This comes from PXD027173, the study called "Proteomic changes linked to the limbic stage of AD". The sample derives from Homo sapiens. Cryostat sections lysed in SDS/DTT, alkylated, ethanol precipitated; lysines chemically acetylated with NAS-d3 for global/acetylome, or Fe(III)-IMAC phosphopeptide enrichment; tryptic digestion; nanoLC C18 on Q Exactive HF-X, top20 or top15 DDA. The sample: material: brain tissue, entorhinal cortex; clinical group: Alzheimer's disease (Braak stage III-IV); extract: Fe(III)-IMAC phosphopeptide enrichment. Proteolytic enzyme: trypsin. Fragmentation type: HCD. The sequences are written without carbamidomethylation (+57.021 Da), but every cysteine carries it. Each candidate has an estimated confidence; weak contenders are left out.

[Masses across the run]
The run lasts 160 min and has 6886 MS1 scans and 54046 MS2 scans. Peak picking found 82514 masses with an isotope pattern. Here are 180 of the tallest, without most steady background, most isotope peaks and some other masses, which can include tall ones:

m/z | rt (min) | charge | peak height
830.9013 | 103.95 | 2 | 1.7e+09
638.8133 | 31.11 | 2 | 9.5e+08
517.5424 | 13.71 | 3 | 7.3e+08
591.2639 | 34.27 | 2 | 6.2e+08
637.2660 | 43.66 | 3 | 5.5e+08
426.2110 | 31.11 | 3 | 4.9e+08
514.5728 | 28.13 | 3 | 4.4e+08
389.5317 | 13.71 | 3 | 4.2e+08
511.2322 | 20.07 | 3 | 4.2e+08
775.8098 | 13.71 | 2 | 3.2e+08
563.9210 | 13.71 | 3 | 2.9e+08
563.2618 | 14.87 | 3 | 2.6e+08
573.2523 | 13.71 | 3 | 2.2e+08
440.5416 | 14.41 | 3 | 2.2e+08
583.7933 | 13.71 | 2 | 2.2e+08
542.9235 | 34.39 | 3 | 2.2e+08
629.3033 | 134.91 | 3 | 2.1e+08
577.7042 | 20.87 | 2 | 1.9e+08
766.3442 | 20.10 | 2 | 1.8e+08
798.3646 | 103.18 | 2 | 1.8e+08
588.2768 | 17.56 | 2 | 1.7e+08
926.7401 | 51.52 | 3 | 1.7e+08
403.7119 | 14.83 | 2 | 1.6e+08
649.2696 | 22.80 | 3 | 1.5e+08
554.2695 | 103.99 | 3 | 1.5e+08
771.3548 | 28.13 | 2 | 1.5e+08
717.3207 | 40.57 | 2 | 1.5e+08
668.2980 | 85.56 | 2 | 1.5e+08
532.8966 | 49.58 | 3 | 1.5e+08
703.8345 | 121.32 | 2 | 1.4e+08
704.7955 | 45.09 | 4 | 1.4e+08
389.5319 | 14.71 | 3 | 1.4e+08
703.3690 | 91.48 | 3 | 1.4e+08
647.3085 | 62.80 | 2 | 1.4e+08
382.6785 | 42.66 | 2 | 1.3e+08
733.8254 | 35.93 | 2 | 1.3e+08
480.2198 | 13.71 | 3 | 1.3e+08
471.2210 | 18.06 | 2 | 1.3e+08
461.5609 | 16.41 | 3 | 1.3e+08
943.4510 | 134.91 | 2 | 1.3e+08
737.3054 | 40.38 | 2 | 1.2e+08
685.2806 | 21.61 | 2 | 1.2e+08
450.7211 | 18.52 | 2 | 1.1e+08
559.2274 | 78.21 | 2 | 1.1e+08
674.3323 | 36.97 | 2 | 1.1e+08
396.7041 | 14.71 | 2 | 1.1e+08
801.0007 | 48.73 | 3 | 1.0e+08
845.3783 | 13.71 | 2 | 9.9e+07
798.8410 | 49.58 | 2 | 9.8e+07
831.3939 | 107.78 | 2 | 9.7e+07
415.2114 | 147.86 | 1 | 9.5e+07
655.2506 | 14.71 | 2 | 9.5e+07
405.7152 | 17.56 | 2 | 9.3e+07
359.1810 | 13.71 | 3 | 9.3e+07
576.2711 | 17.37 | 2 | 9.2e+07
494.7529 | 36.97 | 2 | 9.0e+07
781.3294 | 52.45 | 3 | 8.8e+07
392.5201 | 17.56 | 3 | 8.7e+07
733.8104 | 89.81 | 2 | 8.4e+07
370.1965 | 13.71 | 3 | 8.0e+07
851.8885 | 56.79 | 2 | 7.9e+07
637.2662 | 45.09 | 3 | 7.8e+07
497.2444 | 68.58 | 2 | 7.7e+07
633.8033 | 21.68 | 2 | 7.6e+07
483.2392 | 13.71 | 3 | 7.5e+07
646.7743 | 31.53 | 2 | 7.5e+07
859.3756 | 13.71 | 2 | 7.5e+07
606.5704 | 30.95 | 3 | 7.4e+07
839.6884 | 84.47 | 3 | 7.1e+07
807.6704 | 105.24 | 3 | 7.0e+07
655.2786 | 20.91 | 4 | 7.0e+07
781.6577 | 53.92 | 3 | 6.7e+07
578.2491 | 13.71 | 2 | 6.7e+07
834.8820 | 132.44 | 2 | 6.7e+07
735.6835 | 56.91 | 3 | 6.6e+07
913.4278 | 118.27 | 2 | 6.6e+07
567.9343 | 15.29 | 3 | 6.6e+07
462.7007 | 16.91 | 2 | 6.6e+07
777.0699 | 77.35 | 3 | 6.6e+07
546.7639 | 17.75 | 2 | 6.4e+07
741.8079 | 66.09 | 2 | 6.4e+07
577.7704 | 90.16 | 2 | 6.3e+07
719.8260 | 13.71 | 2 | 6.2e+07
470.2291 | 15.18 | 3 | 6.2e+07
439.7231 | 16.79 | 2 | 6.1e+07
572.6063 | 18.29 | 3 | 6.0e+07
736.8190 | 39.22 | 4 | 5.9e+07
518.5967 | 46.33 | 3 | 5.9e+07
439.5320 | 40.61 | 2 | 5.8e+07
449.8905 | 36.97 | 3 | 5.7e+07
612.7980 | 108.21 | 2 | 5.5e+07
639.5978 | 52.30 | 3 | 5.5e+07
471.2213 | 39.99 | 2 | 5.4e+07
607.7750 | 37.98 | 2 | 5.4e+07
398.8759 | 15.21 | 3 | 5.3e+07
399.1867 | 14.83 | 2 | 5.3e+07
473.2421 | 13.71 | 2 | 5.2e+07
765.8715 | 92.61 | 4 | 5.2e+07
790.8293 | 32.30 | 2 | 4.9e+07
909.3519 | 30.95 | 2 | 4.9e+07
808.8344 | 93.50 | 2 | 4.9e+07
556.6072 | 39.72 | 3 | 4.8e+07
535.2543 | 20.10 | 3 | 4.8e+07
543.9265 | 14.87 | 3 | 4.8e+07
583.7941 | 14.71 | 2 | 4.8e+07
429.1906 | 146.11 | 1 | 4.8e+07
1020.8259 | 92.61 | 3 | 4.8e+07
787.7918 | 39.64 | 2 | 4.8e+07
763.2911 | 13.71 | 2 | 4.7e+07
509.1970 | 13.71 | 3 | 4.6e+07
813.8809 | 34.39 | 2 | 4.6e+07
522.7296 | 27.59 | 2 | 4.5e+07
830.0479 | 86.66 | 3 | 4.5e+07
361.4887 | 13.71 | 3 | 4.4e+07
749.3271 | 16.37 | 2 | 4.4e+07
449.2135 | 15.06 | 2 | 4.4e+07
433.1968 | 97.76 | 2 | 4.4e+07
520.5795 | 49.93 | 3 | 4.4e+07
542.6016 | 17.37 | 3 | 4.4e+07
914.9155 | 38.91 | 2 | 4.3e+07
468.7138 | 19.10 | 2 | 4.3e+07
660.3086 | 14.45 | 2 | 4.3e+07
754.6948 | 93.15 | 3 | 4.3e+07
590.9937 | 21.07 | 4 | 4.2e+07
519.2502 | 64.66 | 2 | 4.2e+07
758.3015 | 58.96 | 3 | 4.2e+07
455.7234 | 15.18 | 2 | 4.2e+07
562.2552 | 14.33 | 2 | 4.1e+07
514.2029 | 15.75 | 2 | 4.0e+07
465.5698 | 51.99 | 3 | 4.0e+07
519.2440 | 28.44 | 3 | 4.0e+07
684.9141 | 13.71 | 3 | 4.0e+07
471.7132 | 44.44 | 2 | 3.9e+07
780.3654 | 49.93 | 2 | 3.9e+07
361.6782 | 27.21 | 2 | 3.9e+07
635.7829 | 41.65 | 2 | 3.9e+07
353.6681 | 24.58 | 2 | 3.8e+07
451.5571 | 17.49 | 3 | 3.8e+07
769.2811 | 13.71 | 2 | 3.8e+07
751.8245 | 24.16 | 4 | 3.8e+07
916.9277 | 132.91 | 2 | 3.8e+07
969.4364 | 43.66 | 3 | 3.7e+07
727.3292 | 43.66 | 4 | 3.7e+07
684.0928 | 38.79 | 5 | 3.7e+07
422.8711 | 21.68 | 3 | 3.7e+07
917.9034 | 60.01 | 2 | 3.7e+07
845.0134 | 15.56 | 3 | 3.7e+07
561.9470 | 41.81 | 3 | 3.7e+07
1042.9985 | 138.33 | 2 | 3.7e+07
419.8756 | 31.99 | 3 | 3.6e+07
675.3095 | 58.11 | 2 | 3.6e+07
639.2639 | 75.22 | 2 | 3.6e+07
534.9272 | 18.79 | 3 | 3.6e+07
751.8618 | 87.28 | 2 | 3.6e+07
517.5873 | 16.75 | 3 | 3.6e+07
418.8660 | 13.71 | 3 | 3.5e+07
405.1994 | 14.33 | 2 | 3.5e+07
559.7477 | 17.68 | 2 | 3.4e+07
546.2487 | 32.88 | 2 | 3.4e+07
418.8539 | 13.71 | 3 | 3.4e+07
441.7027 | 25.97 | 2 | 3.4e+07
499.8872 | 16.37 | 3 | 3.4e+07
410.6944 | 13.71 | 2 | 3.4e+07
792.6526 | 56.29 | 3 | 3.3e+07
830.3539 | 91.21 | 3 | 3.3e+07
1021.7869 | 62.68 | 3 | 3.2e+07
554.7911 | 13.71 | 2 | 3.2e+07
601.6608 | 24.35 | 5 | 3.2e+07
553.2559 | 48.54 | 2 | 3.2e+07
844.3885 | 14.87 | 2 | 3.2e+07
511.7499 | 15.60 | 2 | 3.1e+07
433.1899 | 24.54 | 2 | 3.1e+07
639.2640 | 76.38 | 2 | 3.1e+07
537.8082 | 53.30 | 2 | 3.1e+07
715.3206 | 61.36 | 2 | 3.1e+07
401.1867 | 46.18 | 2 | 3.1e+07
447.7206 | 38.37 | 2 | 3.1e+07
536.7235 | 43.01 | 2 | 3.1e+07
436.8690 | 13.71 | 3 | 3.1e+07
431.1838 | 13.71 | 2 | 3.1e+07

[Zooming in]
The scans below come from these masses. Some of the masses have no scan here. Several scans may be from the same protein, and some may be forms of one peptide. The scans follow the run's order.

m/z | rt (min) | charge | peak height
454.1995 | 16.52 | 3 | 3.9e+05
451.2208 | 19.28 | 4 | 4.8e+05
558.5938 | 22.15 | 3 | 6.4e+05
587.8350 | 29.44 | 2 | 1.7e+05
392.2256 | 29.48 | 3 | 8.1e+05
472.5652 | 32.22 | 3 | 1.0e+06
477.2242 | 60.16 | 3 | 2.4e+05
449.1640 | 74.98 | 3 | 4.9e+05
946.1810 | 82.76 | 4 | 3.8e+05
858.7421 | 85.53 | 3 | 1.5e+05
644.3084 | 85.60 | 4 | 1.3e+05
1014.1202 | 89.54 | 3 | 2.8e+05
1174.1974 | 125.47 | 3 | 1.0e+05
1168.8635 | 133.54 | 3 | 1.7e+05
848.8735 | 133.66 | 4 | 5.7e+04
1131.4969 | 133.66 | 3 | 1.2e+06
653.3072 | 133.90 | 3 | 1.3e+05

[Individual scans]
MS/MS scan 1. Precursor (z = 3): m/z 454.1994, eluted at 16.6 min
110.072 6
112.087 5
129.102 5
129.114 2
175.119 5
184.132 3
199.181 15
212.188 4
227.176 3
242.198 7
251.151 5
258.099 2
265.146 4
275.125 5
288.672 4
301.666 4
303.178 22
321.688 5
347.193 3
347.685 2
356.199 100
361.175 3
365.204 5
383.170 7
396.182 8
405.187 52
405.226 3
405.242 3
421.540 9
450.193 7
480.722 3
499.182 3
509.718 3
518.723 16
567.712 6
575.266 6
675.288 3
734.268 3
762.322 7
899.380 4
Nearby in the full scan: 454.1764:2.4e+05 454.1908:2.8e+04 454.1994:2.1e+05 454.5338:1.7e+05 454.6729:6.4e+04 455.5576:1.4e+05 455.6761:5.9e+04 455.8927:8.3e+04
Annotation: y1 +R 175.119; y2 +Q 303.178; y4^2+ +MD 275.125; y8^2+ 499.182; y9^2+ +H 567.712; b2 +II 227.176; b4^2+ +HH 251.151; y6-H3PO4 675.288; y7-H3PO4 762.322; y8-H3PO4 899.380; y8-H3PO4^2+ 450.193; y9-H3PO4^2+ 518.723; y10-H3PO4^2+ 575.266; b9-H3PO4^2+ 480.722; a2 199.181; precursor-H3PO4^3+ 421.540; immonium H 110.072; immonium R-NH3 112.087; immonium R 129.114
Top hit: IIHHSGS(ph)MDQR, moderate, 65% or IIHHS(ph)GSMDQR, very weak, 35%
Too few site-determining ions to place the modification firmly.

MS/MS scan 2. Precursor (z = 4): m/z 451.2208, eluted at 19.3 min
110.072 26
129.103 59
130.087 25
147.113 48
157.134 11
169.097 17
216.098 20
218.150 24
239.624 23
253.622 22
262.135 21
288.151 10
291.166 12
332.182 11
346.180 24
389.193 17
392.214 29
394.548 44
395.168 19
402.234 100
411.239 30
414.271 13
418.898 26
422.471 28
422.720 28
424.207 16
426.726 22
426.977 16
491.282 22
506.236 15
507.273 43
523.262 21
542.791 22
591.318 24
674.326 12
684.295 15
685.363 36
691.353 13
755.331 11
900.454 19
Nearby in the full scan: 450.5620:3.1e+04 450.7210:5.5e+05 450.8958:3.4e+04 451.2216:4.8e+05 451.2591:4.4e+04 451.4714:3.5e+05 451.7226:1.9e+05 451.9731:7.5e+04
Annotation: y1 +K 147.113; y3 +GS 291.166; y4 +T 392.214; y5 +V 491.282; y7 +GH 685.363; y9 +SQ 900.454; y10^2+ +L 507.273; y11^2+ +A 542.791; y12^2+ +P 591.318; y12^3+ 394.548; b7^2+ 395.168; y1-H2O 129.103; y1-NH3 130.087; b5-H3PO4 523.262; b5-H3PO4^2+ 262.135; b7-H3PO4 691.353; b7-H3PO4^2+ 346.180; precursor-H3PO4^4+ 426.726; internal PA 169.097; internal SQ 216.098; immonium H 110.072; precursor-H3PO4^4+ 13C 426.977
Top hit: KTHSS(ph)PALSQGHVTGSK, moderate, 65% or KTHS(ph)SPALSQGHVTGSK, very weak, 25% or KT(ph)HSSPALSQGHVTGSK, very weak, 10%
Too few site-determining ions to place the modification firmly.

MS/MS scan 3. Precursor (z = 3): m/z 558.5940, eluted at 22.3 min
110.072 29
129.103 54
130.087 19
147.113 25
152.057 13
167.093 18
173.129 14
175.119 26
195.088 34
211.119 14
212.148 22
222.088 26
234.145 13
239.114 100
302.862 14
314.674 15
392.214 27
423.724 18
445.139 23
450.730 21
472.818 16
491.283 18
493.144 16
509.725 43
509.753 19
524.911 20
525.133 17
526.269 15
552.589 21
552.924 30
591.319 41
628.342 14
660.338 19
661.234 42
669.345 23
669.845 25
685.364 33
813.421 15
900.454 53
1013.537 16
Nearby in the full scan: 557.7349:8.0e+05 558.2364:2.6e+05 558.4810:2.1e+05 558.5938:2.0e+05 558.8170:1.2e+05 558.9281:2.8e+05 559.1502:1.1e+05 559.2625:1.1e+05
Annotation: y1 +K 147.113; y2 +S 234.145; y4 +TG 392.214; y5 +V 491.283; y6 +H 628.342; y6^2+ 314.674; y7 +G 685.364; y8 +Q 813.421; y9 +S 900.454; y9^2+ 450.730; y10 +L 1013.537; y12^2+ +PA 591.319; y15^3+ +HSS(ph) 524.911; b2 +TH 239.114; b4 +SS(ph) 493.144; b6 +PA 661.234; y1-H2O 129.103; y1-NH3 130.087; y14-H3PO4^2+ 669.345; a2 211.119; precursor-H2O^3+ 552.589; internal GH-CO 167.093; internal GH 195.088; immonium H 110.072; precursor-H2O^3+ 13C 552.924; y14-H3PO4^2+ 13C 669.845
Top hit: THSS(ph)PALSQGHVTGSK, moderate, 75% or THS(ph)SPALSQGHVTGSK, very weak, 20%
Too few site-determining ions to place the modification firmly.

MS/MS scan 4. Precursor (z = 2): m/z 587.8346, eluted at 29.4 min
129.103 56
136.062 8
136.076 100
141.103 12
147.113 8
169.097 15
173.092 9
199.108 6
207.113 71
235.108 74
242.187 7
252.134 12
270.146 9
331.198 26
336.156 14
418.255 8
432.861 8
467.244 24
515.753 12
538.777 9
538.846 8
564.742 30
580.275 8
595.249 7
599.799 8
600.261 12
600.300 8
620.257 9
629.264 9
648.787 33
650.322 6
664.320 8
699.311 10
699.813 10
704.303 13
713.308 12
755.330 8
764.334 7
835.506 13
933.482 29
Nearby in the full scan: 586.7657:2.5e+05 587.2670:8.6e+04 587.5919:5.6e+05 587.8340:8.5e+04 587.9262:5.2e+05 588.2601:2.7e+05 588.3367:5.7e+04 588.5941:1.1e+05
Annotation: y1 +K 147.113; y3 +PS 331.198; y5 +PS(ph) 595.249; y8 +PLK 933.482; y8^2+ 467.244; b2 +KI 242.187; y1-H2O 129.103; y8-H3PO4 835.506; y8-H3PO4^2+ 418.255; precursor-H3PO4^2+ 538.846
Top hit: KIPLKPS(ph)PSK, strong, 90%

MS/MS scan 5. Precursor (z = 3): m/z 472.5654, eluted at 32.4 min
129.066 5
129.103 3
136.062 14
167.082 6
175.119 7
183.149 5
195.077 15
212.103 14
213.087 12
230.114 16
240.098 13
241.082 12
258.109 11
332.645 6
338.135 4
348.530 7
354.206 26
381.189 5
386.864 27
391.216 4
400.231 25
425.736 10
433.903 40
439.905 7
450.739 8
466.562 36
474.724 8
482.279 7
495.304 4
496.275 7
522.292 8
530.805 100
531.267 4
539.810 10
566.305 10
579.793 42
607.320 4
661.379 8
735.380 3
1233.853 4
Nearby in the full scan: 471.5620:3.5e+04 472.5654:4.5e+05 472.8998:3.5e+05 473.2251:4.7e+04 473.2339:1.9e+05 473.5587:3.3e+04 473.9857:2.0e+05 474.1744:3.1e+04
Annotation: y1 +R 175.119; y3 +PQ 400.231; y5^2+ +PS(ph) 332.645; y7^2+ +RQ 474.724; y8^2+ +L 531.267; y9^2+ +P 579.793; y9^3+ 386.864; b2 +QE 258.109; y5-H3PO4 566.305; y7-H3PO4^2+ 425.736; y8-H3PO4^2+ 482.279; y9-H3PO4^2+ 530.805; b2-H2O 240.098; b2-NH3 241.082; b3-NH3 338.135; b5-NH3 607.320; b6-NH3 735.380; a2 230.114; precursor-H3PO4^3+ 439.905; precursor-H2O^3+ 466.562; internal PLRQ 495.304
Top hit: QEPLRQPS(ph)PQR, very strong, 99%

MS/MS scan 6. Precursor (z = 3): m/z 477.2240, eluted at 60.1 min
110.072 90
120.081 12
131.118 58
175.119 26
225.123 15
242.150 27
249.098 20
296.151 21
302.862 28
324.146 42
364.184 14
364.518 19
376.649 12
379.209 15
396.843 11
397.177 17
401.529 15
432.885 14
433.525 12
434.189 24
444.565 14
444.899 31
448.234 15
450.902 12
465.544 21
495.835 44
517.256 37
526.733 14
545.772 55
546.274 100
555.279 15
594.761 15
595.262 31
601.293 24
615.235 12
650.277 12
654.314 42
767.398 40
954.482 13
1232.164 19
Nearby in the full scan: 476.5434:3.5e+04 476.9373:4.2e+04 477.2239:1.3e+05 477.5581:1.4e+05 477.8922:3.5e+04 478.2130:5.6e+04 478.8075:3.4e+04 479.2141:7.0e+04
Annotation: y1 +R 175.119; y3 +CL 448.234; y4 +S(ph) 615.235; y5^2+ +H 376.649; y8^2+ +HWI 594.761; y8^3+ 396.843; b2 +LQ 242.150; b3 +H 379.209; y4-H3PO4 517.256; y5-H3PO4 654.314; y6-H3PO4 767.398; y8-H3PO4^2+ 545.772; y9-NH3^2+ 650.277; b2-NH3 225.123; precursor-H3PO4^3+ 444.565; internal HW-CO 296.151; internal HW 324.146; immonium H 110.072
Top hit: LQHWIHS(ph)CLR, very strong, 99%

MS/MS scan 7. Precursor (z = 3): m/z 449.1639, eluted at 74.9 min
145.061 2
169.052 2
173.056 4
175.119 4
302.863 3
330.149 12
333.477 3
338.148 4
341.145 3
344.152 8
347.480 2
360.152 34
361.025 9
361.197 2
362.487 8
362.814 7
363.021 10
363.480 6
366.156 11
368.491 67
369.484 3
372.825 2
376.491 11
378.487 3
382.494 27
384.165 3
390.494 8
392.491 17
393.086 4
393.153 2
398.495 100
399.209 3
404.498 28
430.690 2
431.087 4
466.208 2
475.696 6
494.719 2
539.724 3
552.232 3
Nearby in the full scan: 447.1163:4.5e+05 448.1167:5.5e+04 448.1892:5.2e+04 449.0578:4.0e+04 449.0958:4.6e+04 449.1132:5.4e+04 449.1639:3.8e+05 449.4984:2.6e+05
Annotation: none made
Top hit: none found

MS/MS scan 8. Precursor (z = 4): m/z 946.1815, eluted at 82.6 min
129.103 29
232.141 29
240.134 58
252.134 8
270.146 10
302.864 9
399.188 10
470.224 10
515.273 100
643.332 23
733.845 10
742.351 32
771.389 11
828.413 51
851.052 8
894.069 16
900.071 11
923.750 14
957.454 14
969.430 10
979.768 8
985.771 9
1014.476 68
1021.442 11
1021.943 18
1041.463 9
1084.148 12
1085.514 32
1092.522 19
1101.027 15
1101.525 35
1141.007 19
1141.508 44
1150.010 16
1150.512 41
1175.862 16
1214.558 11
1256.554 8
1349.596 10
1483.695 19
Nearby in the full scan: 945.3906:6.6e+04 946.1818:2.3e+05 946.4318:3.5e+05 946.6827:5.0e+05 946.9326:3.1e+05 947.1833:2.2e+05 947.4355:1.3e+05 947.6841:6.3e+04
Annotation: y2 +GR 232.141; y4 +PW 515.273; y5 +Q 643.332; y6 +Q 771.389; y7 +G 828.413; y8 +E 957.454; y9 +G 1014.476; y10 +A 1085.514; y11 +E 1214.558; y14 +PAT 1483.695; y14^2+ 742.351; b18^2+ 1021.442; b21^2+ +SAV 1150.010; y8-H2O^2+ 470.224; y14-NH3^2+ 733.845; b2-H2O 240.134; b21-H3PO4^2+ 1101.027; b21-H2O^2+ 1141.007; internal PAT-H2O 252.134; internal PAT 270.146; internal PATE 399.188; b18^2+ 13C 1021.943; b21-H3PO4^2+ 13C 1101.525; b21-H2O^2+ 13C 1141.508; b21^2+ 13C 1150.512
Top hit: EKPTDTEGLEGS(ph)PEKHEPSAVPATEAGEGQQPWGR, moderate, 65% or EKPTDT(ph)EGLEGSPEKHEPSAVPATEAGEGQQPWGR, very weak, 10% or EKPT(ph)DTEGLEGSPEKHEPSAVPATEAGEGQQPWGR, very weak, 5% or EKPTDTEGLEGSPEKHEPS(ph)AVPATEAGEGQQPWGR, very weak, 5%
Too few site-determining ions to place the modification firmly.

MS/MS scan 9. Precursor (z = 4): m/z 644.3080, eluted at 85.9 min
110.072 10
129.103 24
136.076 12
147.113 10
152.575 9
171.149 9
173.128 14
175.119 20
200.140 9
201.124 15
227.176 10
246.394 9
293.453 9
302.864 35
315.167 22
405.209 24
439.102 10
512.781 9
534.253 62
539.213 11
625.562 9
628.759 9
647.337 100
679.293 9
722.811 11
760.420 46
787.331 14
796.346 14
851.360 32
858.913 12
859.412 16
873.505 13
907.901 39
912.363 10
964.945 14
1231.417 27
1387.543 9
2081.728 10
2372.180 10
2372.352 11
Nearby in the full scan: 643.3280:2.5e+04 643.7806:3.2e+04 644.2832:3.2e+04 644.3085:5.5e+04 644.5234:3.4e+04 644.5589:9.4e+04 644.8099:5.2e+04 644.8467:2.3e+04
Annotation: y1 +R 175.119; y3 +TE 405.209; y4 +E 534.253; y5 +L 647.337; y6 +L 760.420; y7 +L 873.505; b2 +AK 200.140; b3 +D 315.167; b12^2+ 679.293; b13^2+ +S 722.811; b14^2+ +E 787.331; b15^2+ +Q 851.360; b16^2+ +L 907.901; b16-H3PO4^2+ 858.913; internal LL 227.176; b16-H3PO4^2+ 13C 859.412
Top hit: AKDPPRS(ph)PPDSESEQLLLETER, strong, 85% or AKDPPRSPPDS(ph)ESEQLLLETER, very weak, 15%
Too few site-determining ions to place the modification firmly.

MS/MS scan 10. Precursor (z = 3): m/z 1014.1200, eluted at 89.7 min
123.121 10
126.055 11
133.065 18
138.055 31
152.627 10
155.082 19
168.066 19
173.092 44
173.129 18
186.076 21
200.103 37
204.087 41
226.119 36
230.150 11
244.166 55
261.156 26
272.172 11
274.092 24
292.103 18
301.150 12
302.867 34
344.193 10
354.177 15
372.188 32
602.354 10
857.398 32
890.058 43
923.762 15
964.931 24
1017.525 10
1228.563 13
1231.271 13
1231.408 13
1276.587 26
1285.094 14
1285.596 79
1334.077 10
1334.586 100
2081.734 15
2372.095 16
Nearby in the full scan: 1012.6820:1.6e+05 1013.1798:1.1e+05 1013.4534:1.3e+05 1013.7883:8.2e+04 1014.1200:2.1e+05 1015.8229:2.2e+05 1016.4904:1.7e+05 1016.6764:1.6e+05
Annotation: none made
Top hit: unidentified

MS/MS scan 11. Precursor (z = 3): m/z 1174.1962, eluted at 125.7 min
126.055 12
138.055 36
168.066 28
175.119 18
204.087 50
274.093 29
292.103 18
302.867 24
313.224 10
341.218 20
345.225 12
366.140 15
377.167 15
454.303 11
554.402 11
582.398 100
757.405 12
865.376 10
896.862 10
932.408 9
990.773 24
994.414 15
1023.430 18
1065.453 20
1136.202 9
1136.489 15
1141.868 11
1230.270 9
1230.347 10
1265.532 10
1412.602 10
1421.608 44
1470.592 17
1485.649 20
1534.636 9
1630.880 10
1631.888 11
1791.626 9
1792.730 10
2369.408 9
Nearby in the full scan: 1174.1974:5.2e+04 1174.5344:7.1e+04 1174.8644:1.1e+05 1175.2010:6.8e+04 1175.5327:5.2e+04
Annotation: y1 +R 175.119; y3 +AV 345.225; y7 865.376; y8 +E 994.414; y9 +A 1065.453; y10 +A 1136.489; y11 +E 1265.532; y15 1791.626; b6 582.398; b18 1630.880; y16-H3PO4 1792.730; y16-H3PO4^2+ 896.862; b17-H2O^2+ 757.405; a6 554.402; internal LGGL 341.218; internal VVS(ph) 366.140; b18 13C 1631.888
Top hit: KLGGLLPPGGEGGPEATVVS(ph)DEDEAAEM(ox)EDEAVR, strong, 90%

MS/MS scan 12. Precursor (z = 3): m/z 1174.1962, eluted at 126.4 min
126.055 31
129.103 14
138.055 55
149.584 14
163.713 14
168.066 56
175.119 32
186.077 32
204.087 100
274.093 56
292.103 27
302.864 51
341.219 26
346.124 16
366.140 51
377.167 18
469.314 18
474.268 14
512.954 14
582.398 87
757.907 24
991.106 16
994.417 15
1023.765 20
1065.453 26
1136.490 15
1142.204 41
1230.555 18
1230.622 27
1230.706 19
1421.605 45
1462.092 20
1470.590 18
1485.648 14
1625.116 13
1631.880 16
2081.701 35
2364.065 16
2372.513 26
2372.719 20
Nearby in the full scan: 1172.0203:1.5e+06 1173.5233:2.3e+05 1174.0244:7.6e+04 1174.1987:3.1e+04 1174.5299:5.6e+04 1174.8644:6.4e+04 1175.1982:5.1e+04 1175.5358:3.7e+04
Annotation: y1 +R 175.119; y4 +EAV 474.268; y8 994.417; y9 +A 1065.453; y10 +A 1136.490; b5 469.314; b6 +L 582.398; internal LGGL 341.219; internal VVS(ph) 366.140
Top hit: KLGGLLPPGGEGGPEATVVS(ph)DEDEAAEM(ox)EDEAVR, weak, 50% or KLGGLLPPGGEGGPEAT(ph)VVSDEDEAAEM(ox)EDEAVR, very weak, 10%
Too few site-determining ions to place the modification firmly.

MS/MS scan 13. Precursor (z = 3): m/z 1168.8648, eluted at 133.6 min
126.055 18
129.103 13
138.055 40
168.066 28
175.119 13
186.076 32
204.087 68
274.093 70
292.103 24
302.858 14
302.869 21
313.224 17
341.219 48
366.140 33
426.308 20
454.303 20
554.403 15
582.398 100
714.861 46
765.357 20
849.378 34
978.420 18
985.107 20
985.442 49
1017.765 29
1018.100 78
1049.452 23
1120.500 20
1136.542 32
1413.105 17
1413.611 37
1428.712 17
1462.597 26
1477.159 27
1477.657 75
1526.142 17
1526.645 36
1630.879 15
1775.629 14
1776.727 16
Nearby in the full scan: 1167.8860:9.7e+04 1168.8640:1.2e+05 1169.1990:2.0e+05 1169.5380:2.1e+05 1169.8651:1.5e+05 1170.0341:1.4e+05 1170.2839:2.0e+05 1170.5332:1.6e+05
Against scan 11, the neutral mass is about 15.99 Da lighter. The peaks in common include scan 11's b6, b18 and y1. Moved by the same mass: scan 11's y7 to 849.378, y8 to 978.420, y9 to 1049.452, y10 to 1120.500, y15 to 1775.629.
Annotation: y1 +R 175.119; y7 849.378; y8 +E 978.420; y9 +A 1049.452; y10 +A 1120.500; y15 1775.629; b6 582.398; b18 1630.879; y16-H3PO4 1776.727; y28-H3PO4^2+ 1413.105; a6 554.403; internal LGGL 341.219; internal VVS(ph) 366.140; y28-H3PO4^2+ 13C 1413.611
Top hit: KLGGLLPPGGEGGPEATVVS(ph)DEDEAAEMEDEAVR, weak, 60%

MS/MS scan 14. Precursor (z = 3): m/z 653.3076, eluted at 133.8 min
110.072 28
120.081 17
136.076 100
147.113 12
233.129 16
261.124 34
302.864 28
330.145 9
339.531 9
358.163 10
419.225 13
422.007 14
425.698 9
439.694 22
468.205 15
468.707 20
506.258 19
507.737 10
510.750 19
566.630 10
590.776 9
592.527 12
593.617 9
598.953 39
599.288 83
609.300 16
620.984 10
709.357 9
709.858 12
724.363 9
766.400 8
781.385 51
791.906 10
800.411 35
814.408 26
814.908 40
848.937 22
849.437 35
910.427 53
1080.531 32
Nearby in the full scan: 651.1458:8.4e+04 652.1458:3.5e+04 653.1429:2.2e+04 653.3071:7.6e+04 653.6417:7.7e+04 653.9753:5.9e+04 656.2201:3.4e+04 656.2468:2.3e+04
Annotation: y1 +K 147.113; y5 419.225; y6 +S 506.258; y8 +AF 724.363; y9 +G 781.385; y10 +E 910.427; y12 +GI 1080.531; y13^2+ +H 609.300; y15^2+ +SL 709.357; y18^3+ +PS(ph)L 598.953; b2 +YP 261.124; b7^2+ 439.694; b8^2+ +G 468.205; y17-H3PO4^2+ 800.411; y18-H3PO4^2+ 848.937; b3-H3PO4 330.145; a2 233.129; immonium H 110.072; immonium F 120.081; immonium Y 136.076; y18^3+ 13C 599.288; y15^2+ 13C 709.858; y18-H3PO4^2+ 13C 849.437
Top hit: YPS(ph)LSLHGIEGAFSGSGAK, strong, 95%

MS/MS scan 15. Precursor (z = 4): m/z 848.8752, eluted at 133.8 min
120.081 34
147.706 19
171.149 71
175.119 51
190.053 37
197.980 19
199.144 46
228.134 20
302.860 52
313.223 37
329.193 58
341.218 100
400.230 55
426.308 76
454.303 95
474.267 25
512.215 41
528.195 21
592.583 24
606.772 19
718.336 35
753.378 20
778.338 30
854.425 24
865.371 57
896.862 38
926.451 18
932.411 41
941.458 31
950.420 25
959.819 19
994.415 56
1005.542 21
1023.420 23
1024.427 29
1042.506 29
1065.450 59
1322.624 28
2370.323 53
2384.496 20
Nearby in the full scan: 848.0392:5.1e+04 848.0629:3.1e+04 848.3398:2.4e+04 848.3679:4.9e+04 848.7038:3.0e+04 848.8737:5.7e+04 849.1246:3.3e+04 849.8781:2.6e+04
Compared with scan 11, the neutral mass is about 128.10 Da lighter. Recurring here: that scan's y1, y7, y8 and y9. Moved by the same mass: scan 11's b6 to 454.303 (b5 here).
Annotation: y1 +R 175.119; y4 +EAV 474.267; y6 +ED 718.336; y7 +M(ox) 865.371; y8 +E 994.415; y9 +A 1065.450; b3 +LGG 228.134; b4 +L 341.218; b5 +L 454.303; b12 1005.542; y16-H3PO4^2+ 896.862; a4 313.223; a5 426.308
Top hit: LGGLLPPGGEGGPEATVVS(ph)DEDEAAEM(ox)EDEAVR, strong, 85%

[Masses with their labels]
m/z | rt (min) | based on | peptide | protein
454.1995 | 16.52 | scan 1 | IIHHSGS(ph)MDQR (site uncertain) | PLCD1
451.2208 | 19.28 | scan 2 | KTHSS(ph)PALSQGHVTGSK (site uncertain) | PSD2
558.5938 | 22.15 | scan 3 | THSS(ph)PALSQGHVTGSK (site uncertain) | PSD2
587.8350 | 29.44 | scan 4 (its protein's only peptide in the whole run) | KIPLKPS(ph)PSK | PIP5K1A (or a close relative) (rests on one peptide)
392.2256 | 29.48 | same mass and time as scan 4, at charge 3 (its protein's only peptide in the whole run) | KIPLKPS(ph)PSK | PIP5K1A (or a close relative) (rests on one peptide)
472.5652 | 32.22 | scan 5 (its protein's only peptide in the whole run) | QEPLRQPS(ph)PQR | NLGN3 (rests on one peptide)
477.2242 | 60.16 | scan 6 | LQHWIHS(ph)CLR | PLCD1
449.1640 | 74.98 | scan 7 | unassigned | -
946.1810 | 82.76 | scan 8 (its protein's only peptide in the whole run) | EKPTDTEGLEGS(ph)PEKHEPSAVPATEAGEGQQPWGR (site uncertain) | PPP1R12B (rests on one peptide)
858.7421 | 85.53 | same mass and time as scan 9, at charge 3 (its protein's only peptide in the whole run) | AKDPPRS(ph)PPDSESEQLLLETER (site uncertain) | PLEKHO1 (rests on one peptide)
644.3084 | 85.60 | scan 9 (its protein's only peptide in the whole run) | AKDPPRS(ph)PPDSESEQLLLETER (site uncertain) | PLEKHO1 (rests on one peptide)
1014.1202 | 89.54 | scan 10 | unassigned | -
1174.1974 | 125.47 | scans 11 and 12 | KLGGLLPPGGEGGPEATVVS(ph)DEDEAAEM(ox)EDEAVR | PLCD1
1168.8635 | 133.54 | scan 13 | KLGGLLPPGGEGGPEATVVS(ph)DEDEAAEMEDEAVR (uncertain) | PLCD1, if the peptide is right
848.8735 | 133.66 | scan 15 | LGGLLPPGGEGGPEATVVS(ph)DEDEAAEM(ox)EDEAVR | PLCD1
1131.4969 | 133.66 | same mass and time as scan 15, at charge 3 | LGGLLPPGGEGGPEATVVS(ph)DEDEAAEM(ox)EDEAVR | PLCD1
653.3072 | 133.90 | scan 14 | YPS(ph)LSLHGIEGAFSGSGAK | CNDP2

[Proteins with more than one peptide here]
- Scans 1, 6, 11 and 15: 4 peptides of 1-phosphatidylinositol 4,5-bisphosphate phosphodiesterase delta-1 (PLCD1, P51178). These scans cover residues 128-138, 141-150 and 441-474 of its 756 residues. Scans 12 and 13 may belong here too.
- Scans 2 and 3: 2 peptides of PH and SEC7 domain-containing protein 2 (PSD2, Q9BQI7). These scans cover residues 745-761 of its 771 residues.